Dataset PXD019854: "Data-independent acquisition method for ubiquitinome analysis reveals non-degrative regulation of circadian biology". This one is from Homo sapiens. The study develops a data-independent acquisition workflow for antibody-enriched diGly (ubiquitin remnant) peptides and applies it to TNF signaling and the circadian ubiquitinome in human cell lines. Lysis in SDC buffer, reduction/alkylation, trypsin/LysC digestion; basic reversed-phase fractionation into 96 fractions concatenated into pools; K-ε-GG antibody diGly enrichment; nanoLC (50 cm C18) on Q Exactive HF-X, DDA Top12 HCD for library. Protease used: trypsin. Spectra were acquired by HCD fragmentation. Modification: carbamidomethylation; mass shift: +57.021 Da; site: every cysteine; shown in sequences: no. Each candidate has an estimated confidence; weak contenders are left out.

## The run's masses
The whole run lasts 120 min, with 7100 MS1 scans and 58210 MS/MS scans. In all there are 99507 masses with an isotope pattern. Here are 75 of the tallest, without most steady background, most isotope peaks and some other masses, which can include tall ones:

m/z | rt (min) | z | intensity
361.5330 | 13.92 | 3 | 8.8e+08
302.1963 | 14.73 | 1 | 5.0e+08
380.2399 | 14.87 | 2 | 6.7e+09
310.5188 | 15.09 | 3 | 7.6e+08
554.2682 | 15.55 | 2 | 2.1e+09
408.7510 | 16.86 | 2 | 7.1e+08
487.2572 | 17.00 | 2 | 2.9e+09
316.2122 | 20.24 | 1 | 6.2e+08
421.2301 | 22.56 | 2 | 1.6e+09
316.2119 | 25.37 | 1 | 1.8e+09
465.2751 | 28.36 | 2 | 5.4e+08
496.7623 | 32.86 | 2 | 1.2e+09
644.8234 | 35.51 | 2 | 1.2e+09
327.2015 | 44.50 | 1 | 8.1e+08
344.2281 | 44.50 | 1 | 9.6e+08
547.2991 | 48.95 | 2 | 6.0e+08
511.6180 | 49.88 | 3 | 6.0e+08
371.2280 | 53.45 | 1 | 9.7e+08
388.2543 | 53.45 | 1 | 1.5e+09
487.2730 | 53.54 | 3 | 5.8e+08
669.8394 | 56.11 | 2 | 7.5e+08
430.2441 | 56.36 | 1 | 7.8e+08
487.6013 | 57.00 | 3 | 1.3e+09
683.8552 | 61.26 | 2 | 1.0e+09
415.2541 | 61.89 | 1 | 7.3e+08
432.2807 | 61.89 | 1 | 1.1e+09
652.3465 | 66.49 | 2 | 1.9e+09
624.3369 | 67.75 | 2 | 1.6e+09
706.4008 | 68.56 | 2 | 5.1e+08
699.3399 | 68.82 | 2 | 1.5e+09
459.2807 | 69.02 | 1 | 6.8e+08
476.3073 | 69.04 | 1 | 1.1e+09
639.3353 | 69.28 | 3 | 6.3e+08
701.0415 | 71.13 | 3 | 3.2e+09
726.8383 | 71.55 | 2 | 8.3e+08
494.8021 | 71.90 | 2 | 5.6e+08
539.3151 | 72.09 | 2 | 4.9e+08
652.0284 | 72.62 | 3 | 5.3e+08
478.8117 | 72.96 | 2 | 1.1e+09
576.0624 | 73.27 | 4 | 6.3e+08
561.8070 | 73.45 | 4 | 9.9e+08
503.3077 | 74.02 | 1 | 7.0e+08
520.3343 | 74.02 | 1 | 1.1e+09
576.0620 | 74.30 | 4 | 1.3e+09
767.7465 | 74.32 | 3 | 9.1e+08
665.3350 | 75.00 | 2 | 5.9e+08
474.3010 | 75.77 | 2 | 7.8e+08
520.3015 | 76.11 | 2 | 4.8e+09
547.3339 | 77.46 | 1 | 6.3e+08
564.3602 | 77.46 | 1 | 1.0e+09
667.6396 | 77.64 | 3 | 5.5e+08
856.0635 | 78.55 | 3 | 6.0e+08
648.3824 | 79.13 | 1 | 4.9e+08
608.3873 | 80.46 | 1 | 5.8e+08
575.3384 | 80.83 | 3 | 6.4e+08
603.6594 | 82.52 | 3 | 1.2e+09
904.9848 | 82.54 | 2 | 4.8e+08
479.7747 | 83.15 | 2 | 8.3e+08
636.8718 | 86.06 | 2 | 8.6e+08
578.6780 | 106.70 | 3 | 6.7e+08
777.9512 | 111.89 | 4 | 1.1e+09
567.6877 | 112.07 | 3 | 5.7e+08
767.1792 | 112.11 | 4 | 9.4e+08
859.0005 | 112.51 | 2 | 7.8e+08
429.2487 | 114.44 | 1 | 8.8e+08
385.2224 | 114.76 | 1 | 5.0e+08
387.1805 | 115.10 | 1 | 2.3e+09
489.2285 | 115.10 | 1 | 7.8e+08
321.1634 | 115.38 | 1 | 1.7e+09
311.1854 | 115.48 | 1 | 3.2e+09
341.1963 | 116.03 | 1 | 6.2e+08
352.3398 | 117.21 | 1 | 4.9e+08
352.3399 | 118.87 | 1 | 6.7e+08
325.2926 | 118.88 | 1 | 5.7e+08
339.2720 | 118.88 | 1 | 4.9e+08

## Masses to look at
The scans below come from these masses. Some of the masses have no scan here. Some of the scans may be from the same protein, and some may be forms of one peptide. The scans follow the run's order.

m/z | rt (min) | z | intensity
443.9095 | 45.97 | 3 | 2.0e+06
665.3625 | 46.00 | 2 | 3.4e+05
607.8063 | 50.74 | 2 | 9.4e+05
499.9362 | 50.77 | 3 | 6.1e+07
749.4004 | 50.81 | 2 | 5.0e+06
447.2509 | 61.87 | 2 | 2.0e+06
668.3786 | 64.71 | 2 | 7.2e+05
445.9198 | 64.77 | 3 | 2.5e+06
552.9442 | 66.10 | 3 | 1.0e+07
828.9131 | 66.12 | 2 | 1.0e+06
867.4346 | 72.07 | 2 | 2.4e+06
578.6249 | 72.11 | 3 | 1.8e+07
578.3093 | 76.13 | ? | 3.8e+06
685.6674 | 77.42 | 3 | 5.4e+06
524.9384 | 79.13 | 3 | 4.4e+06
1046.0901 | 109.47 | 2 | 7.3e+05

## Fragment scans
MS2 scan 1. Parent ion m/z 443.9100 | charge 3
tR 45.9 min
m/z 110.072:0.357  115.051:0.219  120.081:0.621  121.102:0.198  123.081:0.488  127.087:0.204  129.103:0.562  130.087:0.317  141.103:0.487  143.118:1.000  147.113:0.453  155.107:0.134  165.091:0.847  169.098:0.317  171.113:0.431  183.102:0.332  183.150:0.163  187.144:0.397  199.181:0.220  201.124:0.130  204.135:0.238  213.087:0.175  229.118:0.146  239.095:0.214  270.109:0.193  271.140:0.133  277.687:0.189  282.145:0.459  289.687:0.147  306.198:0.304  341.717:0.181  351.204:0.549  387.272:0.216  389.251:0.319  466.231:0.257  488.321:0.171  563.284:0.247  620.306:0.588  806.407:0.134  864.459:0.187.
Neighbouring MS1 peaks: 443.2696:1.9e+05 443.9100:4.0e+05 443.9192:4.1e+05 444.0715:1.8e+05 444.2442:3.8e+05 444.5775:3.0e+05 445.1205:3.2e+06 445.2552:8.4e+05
What each peak is:
y1 147.113
y2 204.135
y3 351.204
y4 466.231
y5 563.284
y5^2 282.145
y6 620.306
y8 806.407
b2 169.098
y1-H2O 129.103
y1-NH3 130.087
a2 141.103
GPD internal 270.109
imm F 120.081
Best match: APLK(gg)SVGPDFGK (prob. 99%)
Source protein: DNA-dependent protein kinase catalytic subunit (PRKDC, P78527)

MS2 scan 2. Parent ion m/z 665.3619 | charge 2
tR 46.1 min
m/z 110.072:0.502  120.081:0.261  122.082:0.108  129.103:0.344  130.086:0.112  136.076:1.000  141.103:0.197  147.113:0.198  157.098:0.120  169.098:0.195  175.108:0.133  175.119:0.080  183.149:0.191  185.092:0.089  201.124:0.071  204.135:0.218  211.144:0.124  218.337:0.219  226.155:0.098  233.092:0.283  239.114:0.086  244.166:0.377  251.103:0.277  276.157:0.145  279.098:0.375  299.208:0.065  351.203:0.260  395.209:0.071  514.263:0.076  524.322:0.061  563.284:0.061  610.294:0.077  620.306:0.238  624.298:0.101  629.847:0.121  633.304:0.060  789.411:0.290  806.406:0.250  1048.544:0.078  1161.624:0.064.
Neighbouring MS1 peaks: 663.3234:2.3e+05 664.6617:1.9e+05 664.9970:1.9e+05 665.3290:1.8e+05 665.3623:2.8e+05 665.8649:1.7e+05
The same neutral mass as scan 1, in a different charge state and at about the same time. Recurring here: that scan's b2, y1, y2, y3, y5, y6 and y8.
What each peak is:
y1 147.113
y2 204.135
y3 351.203
y5 563.284
y6 620.306
y8 806.406
y9 1048.544
y10 1161.624
y11^2 629.847
b2 169.098
b4 524.322
y1-H2O 129.103
y1-NH3 130.086
a2 141.103
imm F 120.081
Best match: APLK(gg)SVGPDFGK (prob. 99%)
Source protein: DNA-dependent protein kinase catalytic subunit (PRKDC, P78527)

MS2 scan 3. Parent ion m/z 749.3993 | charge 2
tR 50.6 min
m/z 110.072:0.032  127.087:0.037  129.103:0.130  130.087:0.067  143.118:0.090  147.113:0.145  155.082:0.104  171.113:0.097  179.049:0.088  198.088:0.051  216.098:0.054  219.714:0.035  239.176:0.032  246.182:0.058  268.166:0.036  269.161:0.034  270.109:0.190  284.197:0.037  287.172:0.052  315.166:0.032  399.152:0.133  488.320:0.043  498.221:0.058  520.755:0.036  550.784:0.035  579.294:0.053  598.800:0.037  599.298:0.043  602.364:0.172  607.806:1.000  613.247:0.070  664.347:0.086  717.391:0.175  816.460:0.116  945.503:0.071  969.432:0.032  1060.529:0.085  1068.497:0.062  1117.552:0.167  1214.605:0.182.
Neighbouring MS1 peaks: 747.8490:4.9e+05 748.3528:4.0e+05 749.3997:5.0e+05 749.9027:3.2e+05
What each peak is:
y1 147.113
y2 246.182
y3 488.320
y4 602.364
y5 717.391
y6 816.460
y7 945.503
y8 1060.529
y9 1117.552
y10 1214.605
y10^2 607.806
y11^2 664.347
b2 171.113
b3 284.197
y1-H2O 129.103
y1-NH3 130.087
y10-H2O^2 598.800
y10-NH3^2 599.298
a2 143.118
PG-CO internal 127.087
PG internal 155.082
GLP internal 268.166
PGD internal 270.109
PGDE internal 399.152
PGDEV internal 498.221
PGDEVD internal 613.247
Best match: LGLPGDEVDNK(gg)VK (prob. 99%)
Source protein: DNA-dependent protein kinase catalytic subunit (PRKDC, P78527)

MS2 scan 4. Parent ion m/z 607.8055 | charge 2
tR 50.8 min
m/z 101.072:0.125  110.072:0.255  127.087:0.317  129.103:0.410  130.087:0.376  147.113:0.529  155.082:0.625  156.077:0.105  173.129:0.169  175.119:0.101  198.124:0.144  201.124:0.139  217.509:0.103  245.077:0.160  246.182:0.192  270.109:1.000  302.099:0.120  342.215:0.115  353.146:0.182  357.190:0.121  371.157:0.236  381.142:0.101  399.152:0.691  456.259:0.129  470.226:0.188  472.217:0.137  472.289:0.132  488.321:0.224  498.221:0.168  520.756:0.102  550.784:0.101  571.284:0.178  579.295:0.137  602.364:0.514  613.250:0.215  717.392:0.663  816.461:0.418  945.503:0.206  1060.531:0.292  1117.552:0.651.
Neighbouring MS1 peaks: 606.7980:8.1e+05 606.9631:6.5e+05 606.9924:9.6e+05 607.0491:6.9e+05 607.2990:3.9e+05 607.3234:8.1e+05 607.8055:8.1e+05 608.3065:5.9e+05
Relative to scan 3, this peptide measures about 283.19 Da lighter. Recurring here: scan 3's y2, y3, y4, y5, y6, y7, y8 and y9.
What each peak is:
y1 147.113
y2 246.182
y3 488.321
y4 602.364
y5 717.392
y6 816.461
y7 945.503
y8 1060.531
y9 1117.552
b2 155.082
b3 270.109
b4 399.152
b5 498.221
b6 613.250
y1-H2O 129.103
y1-NH3 130.087
b4-H2O 381.142
a2 127.087
a4 371.157
a5 470.226
DE internal 245.077
GDE internal 302.099
K(gg)V internal 342.215
NK(gg) internal 357.190
NK(gg)V internal 456.259
DNK(gg) internal 472.217
VDNK(gg) internal 571.284
Best match: PGDEVDNK(gg)VK (prob. 99%)
Source protein: DNA-dependent protein kinase catalytic subunit (PRKDC, P78527)

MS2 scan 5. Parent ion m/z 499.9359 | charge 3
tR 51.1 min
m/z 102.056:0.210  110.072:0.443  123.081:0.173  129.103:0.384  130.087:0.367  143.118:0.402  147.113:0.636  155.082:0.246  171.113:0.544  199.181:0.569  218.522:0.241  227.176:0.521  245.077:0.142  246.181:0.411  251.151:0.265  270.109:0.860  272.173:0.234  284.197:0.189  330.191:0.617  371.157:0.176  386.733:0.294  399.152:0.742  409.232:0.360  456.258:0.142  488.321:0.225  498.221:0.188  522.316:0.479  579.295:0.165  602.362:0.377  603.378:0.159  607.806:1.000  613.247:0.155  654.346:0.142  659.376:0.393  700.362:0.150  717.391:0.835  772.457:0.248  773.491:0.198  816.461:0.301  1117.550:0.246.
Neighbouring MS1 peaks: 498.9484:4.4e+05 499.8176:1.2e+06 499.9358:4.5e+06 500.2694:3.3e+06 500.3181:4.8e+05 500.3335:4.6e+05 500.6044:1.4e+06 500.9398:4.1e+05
The same neutral mass as scan 3, in a different charge state and at about the same time. Recurring here: that scan's y1, y2, y3, y4, y5, y6, y9 and y10^2.
What each peak is:
y1 147.113
y2 246.181
y3 488.321
y4 602.362
y5 717.391
y6 816.461
y9 1117.550
y10^2 607.806
b2 171.113
b3 284.197
y1-H2O 129.103
y1-NH3 130.087
y5-NH3 700.362
a2 143.118
PGD internal 270.109
PGDE internal 399.152
NK(gg)V internal 456.258
PGDEV internal 498.221
PGDEVD internal 613.247
imm E 102.056
Best match: LGLPGDEVDNK(gg)VK (prob. 99%)
Source protein: DNA-dependent protein kinase catalytic subunit (PRKDC, P78527)
Probably co-isolated: LLIHLHPR (2+), giving b2 227.176, y2 272.173, y3 409.232, y4 522.316, y5 659.376, y6 772.457

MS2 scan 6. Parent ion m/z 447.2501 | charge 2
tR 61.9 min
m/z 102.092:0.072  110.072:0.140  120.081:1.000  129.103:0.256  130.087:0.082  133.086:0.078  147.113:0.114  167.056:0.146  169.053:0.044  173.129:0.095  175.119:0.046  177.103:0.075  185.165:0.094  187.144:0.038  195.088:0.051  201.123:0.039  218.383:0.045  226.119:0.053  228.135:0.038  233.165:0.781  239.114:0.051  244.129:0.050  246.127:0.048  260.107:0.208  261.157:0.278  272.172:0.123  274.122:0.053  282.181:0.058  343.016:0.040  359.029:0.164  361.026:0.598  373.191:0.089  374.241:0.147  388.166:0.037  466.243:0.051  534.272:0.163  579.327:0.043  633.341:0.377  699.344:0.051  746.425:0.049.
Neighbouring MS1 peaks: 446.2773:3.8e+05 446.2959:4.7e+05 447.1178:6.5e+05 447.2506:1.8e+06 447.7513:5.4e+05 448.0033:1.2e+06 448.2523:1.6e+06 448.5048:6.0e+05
What each peak is:
y1 147.113
y3 374.241
y4 534.272
y6 746.425
b2 261.157
b5 633.341
y1-H2O 129.103
y1-NH3 130.087
y2-NH3 244.129
a2 233.165
LN internal 228.135
CL-CO internal 246.127
VC internal 260.107
CL internal 274.122
IVC internal 373.191
CLN internal 388.166
imm F 120.081
Best match: FIVCLNK (prob. 99%)
Source protein: DNA-dependent protein kinase catalytic subunit (PRKDC, P78527)

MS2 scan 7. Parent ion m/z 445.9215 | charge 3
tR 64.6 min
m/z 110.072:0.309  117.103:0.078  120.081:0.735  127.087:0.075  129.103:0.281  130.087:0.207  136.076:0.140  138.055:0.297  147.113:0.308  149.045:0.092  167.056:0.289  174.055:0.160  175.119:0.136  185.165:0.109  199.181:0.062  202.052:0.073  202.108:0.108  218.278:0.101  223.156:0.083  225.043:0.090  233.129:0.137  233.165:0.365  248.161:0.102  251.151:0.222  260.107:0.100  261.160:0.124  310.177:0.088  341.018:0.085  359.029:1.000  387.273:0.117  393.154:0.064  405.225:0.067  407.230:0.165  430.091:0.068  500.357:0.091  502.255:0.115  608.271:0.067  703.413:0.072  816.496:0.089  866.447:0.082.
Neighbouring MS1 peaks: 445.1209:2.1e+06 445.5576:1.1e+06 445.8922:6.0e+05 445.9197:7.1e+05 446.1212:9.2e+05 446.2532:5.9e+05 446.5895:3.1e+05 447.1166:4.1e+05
Against scan 6, the neutral mass is about 442.26 Da heavier. The peaks in common include that scan's b2 and y1. Shifted by that mass: scan 6's y3 to 816.496 (y6 here).
What each peak is:
y1 147.113
y2 248.161
y5 703.413
y6 816.496
b2 261.160
y1-H2O 129.103
y1-NH3 130.087
b4-H2O 502.255
a2 233.165
imm F 120.081
Best match: FIVCLNK(gg)VTK (prob. 99%)
Source protein: DNA-dependent protein kinase catalytic subunit (PRKDC, P78527)

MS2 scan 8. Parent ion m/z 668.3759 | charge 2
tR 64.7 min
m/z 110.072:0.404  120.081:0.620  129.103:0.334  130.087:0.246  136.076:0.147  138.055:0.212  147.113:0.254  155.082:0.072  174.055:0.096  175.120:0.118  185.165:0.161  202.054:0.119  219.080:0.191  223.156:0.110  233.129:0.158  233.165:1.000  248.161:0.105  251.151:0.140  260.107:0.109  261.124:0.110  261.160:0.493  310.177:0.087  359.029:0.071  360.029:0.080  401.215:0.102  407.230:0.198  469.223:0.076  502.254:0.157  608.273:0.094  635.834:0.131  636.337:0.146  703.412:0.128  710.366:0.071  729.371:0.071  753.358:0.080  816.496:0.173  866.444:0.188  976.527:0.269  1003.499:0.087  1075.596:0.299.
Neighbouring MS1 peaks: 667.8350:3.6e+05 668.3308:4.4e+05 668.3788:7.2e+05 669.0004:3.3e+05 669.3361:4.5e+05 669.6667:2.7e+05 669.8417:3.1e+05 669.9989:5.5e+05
Same neutral mass as scan 7, at another charge and at about the same time. The peaks in common include scan 7's b2, y1, y2, y5 and y6.
What each peak is:
y1 147.113
y2 248.161
y5 703.412
y6 816.496
y7 976.527
y8 1075.596
b2 261.160
y1-H2O 129.103
y1-NH3 130.087
b4-H2O 502.254
b6-H2O 729.371
a2 233.165
VC internal 260.107
imm F 120.081
Best match: FIVCLNK(gg)VTK (prob. 99%)
Source protein: DNA-dependent protein kinase catalytic subunit (PRKDC, P78527)

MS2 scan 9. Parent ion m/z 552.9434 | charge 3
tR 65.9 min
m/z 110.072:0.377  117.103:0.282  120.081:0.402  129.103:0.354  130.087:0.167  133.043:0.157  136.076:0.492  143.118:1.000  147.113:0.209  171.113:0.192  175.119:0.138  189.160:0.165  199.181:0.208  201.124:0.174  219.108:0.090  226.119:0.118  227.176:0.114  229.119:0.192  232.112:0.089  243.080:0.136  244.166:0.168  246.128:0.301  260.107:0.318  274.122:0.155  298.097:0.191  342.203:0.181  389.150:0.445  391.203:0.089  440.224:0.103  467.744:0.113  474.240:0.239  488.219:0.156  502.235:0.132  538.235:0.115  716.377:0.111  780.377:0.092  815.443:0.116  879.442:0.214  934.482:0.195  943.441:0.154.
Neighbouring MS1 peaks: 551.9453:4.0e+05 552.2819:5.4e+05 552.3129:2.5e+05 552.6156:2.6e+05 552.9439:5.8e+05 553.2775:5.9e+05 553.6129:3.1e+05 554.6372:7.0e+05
What each peak is:
y1 147.113
y2 244.166
y3 391.203
y4 538.235
y5 780.377
y6 943.441
b2 260.107
b4 488.219
y1-H2O 129.103
y1-NH3 130.087
y4-CH4SO 474.240
y5-CH4SO 716.377
y6-CH4SO 879.442
a2 232.112
LDI internal 342.203
CLD internal 389.150
CLDI internal 502.235
imm C(cam) 133.043
imm Y 136.076
Best match: VCLDIIYK(gg)M(ox)M(ox)PK (prob. 99%)
Source protein: DNA-dependent protein kinase catalytic subunit (PRKDC, P78527)

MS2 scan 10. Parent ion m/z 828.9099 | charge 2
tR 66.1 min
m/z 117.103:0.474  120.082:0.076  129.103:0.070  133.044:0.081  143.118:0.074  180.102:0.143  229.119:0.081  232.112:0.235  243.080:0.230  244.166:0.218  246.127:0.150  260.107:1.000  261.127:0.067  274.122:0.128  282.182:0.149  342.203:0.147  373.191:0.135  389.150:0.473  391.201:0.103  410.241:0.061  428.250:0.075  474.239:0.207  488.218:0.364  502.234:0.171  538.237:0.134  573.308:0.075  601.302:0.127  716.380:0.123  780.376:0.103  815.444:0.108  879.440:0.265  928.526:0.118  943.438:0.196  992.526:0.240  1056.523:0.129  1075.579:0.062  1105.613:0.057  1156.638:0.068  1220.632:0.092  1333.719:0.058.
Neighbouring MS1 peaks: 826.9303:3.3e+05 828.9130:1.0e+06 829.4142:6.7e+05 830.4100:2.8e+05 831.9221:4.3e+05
Same neutral mass as scan 9, at another charge and at about the same time. Shared peaks include scan 9's b2, b4, y2, y3, y4, y5 and y6.
What each peak is:
y2 244.166
y3 391.201
y4 538.237
y5 780.376
y6 943.438
y7 1056.523
b2 260.107
b3 373.191
b4 488.218
b5 601.302
y1-H2O 129.103
y4-CH4SO 474.239
y5-CH4SO 716.380
y6-CH4SO 879.440
y7-CH4SO 992.526
y8-CH4SO 1105.613
y9-CH4SO 1220.632
y10-CH4SO 1333.719
a2 232.112
a5 573.308
LDI internal 342.203
CLD internal 389.150
CLDI internal 502.234
imm C(cam) 133.044
Best match: VCLDIIYK(gg)M(ox)M(ox)PK (prob. 99%)
Source protein: DNA-dependent protein kinase catalytic subunit (PRKDC, P78527)

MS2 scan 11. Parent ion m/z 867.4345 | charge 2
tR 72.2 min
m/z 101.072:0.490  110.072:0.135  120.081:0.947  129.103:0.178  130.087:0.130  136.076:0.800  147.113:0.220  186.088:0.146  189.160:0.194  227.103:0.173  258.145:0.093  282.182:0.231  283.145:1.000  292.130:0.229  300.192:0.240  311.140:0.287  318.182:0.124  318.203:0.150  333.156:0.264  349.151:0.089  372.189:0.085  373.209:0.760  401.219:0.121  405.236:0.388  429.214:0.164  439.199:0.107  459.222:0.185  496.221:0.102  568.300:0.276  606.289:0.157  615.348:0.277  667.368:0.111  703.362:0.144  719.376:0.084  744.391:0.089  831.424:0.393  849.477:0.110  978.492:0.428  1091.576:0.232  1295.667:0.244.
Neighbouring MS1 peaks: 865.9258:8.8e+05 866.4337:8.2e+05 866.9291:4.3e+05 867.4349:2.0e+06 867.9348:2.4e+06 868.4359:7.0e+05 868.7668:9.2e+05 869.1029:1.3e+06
What each peak is:
y1 147.113
y3 373.209
y4 615.348
y5 744.391
y6 831.424
y7 978.492
y8 1091.576
y10 1295.667
b2 311.140
b3 439.199
b4 496.221
y1-H2O 129.103
y1-NH3 130.087
y2-H2O 258.145
y11-H2O^2 703.362
a2 283.145
QG internal 186.088
PE internal 227.103
YQ internal 292.130
GFL internal 318.182
QGF internal 333.156
YQG internal 349.151
EK(gg) internal 372.189
SEK(gg) internal 459.222
FSEK(gg) internal 606.289
imm Q 101.072
imm F 120.081
imm Y 136.076
Best match: FYQGFLFSEK(gg)PEK (prob. 99%)
Source protein: DNA-dependent protein kinase catalytic subunit (PRKDC, P78527)

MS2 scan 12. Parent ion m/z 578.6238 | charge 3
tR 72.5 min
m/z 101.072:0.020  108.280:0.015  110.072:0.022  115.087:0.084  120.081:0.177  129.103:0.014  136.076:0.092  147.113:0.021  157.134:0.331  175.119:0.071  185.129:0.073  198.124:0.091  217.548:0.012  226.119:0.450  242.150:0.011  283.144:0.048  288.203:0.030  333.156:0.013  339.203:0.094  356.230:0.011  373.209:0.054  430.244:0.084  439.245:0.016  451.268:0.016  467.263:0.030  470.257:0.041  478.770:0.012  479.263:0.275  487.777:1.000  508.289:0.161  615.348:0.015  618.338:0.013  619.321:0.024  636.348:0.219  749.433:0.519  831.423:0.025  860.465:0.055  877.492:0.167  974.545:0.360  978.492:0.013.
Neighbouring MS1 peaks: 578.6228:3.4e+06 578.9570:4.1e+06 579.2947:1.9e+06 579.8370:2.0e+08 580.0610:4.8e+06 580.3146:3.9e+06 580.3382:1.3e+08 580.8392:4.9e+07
The same neutral mass as scan 11, at another charge and at about the same time. Recurring here: scan 11's y1, y3, y4, y6 and y7.
What each peak is:
y1 147.113
y3 373.209
y4 615.348
y6 831.423
y7 978.492
y1-H2O 129.103
a2 283.144
imm Q 101.072
imm F 120.081
imm Y 136.076
Best match: FYQGFLFSEK(gg)PEK (prob. 85%) / FYQGFLFSEKPEK(gg) (prob. 5%)
Source protein: DNA-dependent protein kinase catalytic subunit (PRKDC, P78527)

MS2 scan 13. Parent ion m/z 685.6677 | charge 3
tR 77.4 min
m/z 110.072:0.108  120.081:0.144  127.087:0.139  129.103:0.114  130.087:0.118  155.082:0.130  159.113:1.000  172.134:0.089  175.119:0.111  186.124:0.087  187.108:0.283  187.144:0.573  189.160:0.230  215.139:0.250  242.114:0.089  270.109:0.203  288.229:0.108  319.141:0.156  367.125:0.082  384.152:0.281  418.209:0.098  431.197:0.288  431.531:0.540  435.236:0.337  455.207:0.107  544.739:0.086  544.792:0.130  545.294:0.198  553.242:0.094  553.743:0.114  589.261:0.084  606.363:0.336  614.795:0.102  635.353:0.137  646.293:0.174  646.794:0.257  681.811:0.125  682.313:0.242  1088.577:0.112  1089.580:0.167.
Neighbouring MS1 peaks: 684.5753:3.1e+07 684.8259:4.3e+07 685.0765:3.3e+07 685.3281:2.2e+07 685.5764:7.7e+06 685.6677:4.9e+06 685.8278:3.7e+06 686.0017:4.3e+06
What each peak is:
y1 175.119
y3 435.236
y5 635.353
b2 215.139
y3-NH3 418.209
a2 187.144
Best match: TLVECWK(gg)DCLSIPYR at M+1 (prob. 65%)
Source protein: DNA-dependent protein kinase catalytic subunit (PRKDC, P78527), if the peptide is right

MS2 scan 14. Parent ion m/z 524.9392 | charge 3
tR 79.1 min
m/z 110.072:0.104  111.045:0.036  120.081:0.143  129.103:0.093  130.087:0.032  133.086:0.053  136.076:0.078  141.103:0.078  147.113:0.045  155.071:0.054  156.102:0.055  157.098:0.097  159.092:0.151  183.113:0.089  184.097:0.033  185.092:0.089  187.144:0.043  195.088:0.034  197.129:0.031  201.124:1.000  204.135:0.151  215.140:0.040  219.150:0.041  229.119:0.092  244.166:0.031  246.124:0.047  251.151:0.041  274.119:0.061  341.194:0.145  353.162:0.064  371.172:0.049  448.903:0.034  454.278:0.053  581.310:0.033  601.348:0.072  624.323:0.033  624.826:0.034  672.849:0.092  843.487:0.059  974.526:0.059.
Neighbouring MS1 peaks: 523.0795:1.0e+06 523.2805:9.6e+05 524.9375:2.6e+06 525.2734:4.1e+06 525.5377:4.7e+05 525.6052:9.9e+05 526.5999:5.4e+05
What each peak is:
y1 147.113
y2 204.135
y3 341.194
y4 454.278
y5 601.348
y6 843.487
y7 974.526
y9^2 624.323
y10^2 672.849
y10^3 448.903
b2 229.119
y1-H2O 129.103
y1-NH3 130.087
a2 201.124
PS-CO internal 157.098
PS internal 185.092
HG internal 195.088
SW-CO internal 246.124
LH internal 251.151
SW internal 274.119
PSW-H2O internal 353.162
PSW internal 371.172
imm H 110.072
imm F 120.081
imm W 159.092
y9^2+i 624.826
Best match: DLPSWMK(gg)FLHGK (prob. 99%)
Source protein: DNA-dependent protein kinase catalytic subunit (PRKDC, P78527)

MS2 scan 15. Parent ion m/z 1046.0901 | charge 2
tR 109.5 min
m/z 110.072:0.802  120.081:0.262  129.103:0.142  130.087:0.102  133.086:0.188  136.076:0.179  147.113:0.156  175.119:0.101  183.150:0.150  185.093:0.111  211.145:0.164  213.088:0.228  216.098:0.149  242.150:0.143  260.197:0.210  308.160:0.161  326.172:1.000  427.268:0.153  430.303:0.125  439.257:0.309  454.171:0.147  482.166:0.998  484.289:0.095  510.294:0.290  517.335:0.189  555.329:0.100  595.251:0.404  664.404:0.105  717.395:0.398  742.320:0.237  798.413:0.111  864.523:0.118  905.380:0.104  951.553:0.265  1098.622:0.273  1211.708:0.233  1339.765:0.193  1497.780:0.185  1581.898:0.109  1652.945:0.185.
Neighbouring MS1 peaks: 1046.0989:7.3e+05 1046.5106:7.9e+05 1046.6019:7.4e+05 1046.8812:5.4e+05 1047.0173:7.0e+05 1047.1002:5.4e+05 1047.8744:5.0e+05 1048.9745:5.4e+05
What each peak is:
y1 147.113
y2 260.197
y4 430.303
y5 517.335
y6 664.404
y8 864.523
y9 951.553
y10 1098.622
y11 1211.708
y12 1339.765
y13 1581.898
y14 1652.945
b2 213.088
b3 326.172
b4 439.257
b5 510.294
y1-H2O 129.103
y1-NH3 130.087
b3-H2O 308.160
a2 185.093
PI-CO internal 183.150
PI internal 211.145
QL internal 242.150
IAK(gg) internal 427.268
K(gg)QL internal 484.289
IAK(gg)Q internal 555.329
imm F 120.081
Best match: DPIIAK(gg)QLFSSLFSGILK (prob. 90%)
Source protein: DNA-dependent protein kinase catalytic subunit (PRKDC, P78527)

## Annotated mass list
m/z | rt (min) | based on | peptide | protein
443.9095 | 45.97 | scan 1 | APLK(gg)SVGPDFGK | PRKDC
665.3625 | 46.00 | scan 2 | APLK(gg)SVGPDFGK | PRKDC
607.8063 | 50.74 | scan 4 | PGDEVDNK(gg)VK | PRKDC
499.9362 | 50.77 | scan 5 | LGLPGDEVDNK(gg)VK | PRKDC
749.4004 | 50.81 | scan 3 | LGLPGDEVDNK(gg)VK | PRKDC
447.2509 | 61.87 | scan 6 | FIVCLNK | PRKDC
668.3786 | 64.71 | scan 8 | FIVCLNK(gg)VTK | PRKDC
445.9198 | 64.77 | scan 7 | FIVCLNK(gg)VTK | PRKDC
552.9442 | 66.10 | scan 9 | VCLDIIYK(gg)M(ox)M(ox)PK | PRKDC
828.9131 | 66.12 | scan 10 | VCLDIIYK(gg)M(ox)M(ox)PK | PRKDC
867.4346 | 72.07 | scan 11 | FYQGFLFSEK(gg)PEK | PRKDC
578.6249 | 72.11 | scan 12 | FYQGFLFSEK(gg)PEK (site uncertain) | PRKDC
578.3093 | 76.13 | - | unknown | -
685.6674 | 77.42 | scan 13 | TLVECWK(gg)DCLSIPYR at M+1 (uncertain) | PRKDC, if the peptide is right
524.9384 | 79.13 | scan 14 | DLPSWMK(gg)FLHGK | PRKDC
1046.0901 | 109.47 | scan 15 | DPIIAK(gg)QLFSSLFSGILK | PRKDC

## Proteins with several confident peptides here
- Scans 1, 2, 3, 4, 5, 6, 7, 8, 9, 10, 11, 12, 14 and 15: 9 peptides of DNA-dependent protein kinase catalytic subunit (PRKDC, P78527). These scans cover residues 1961-1973, 2121-2132, 2360-2369, 2434-2445, 2691-2702, 2705-2717 and 2801-2818 of its 4128 residues. Scan 13 may belong here too.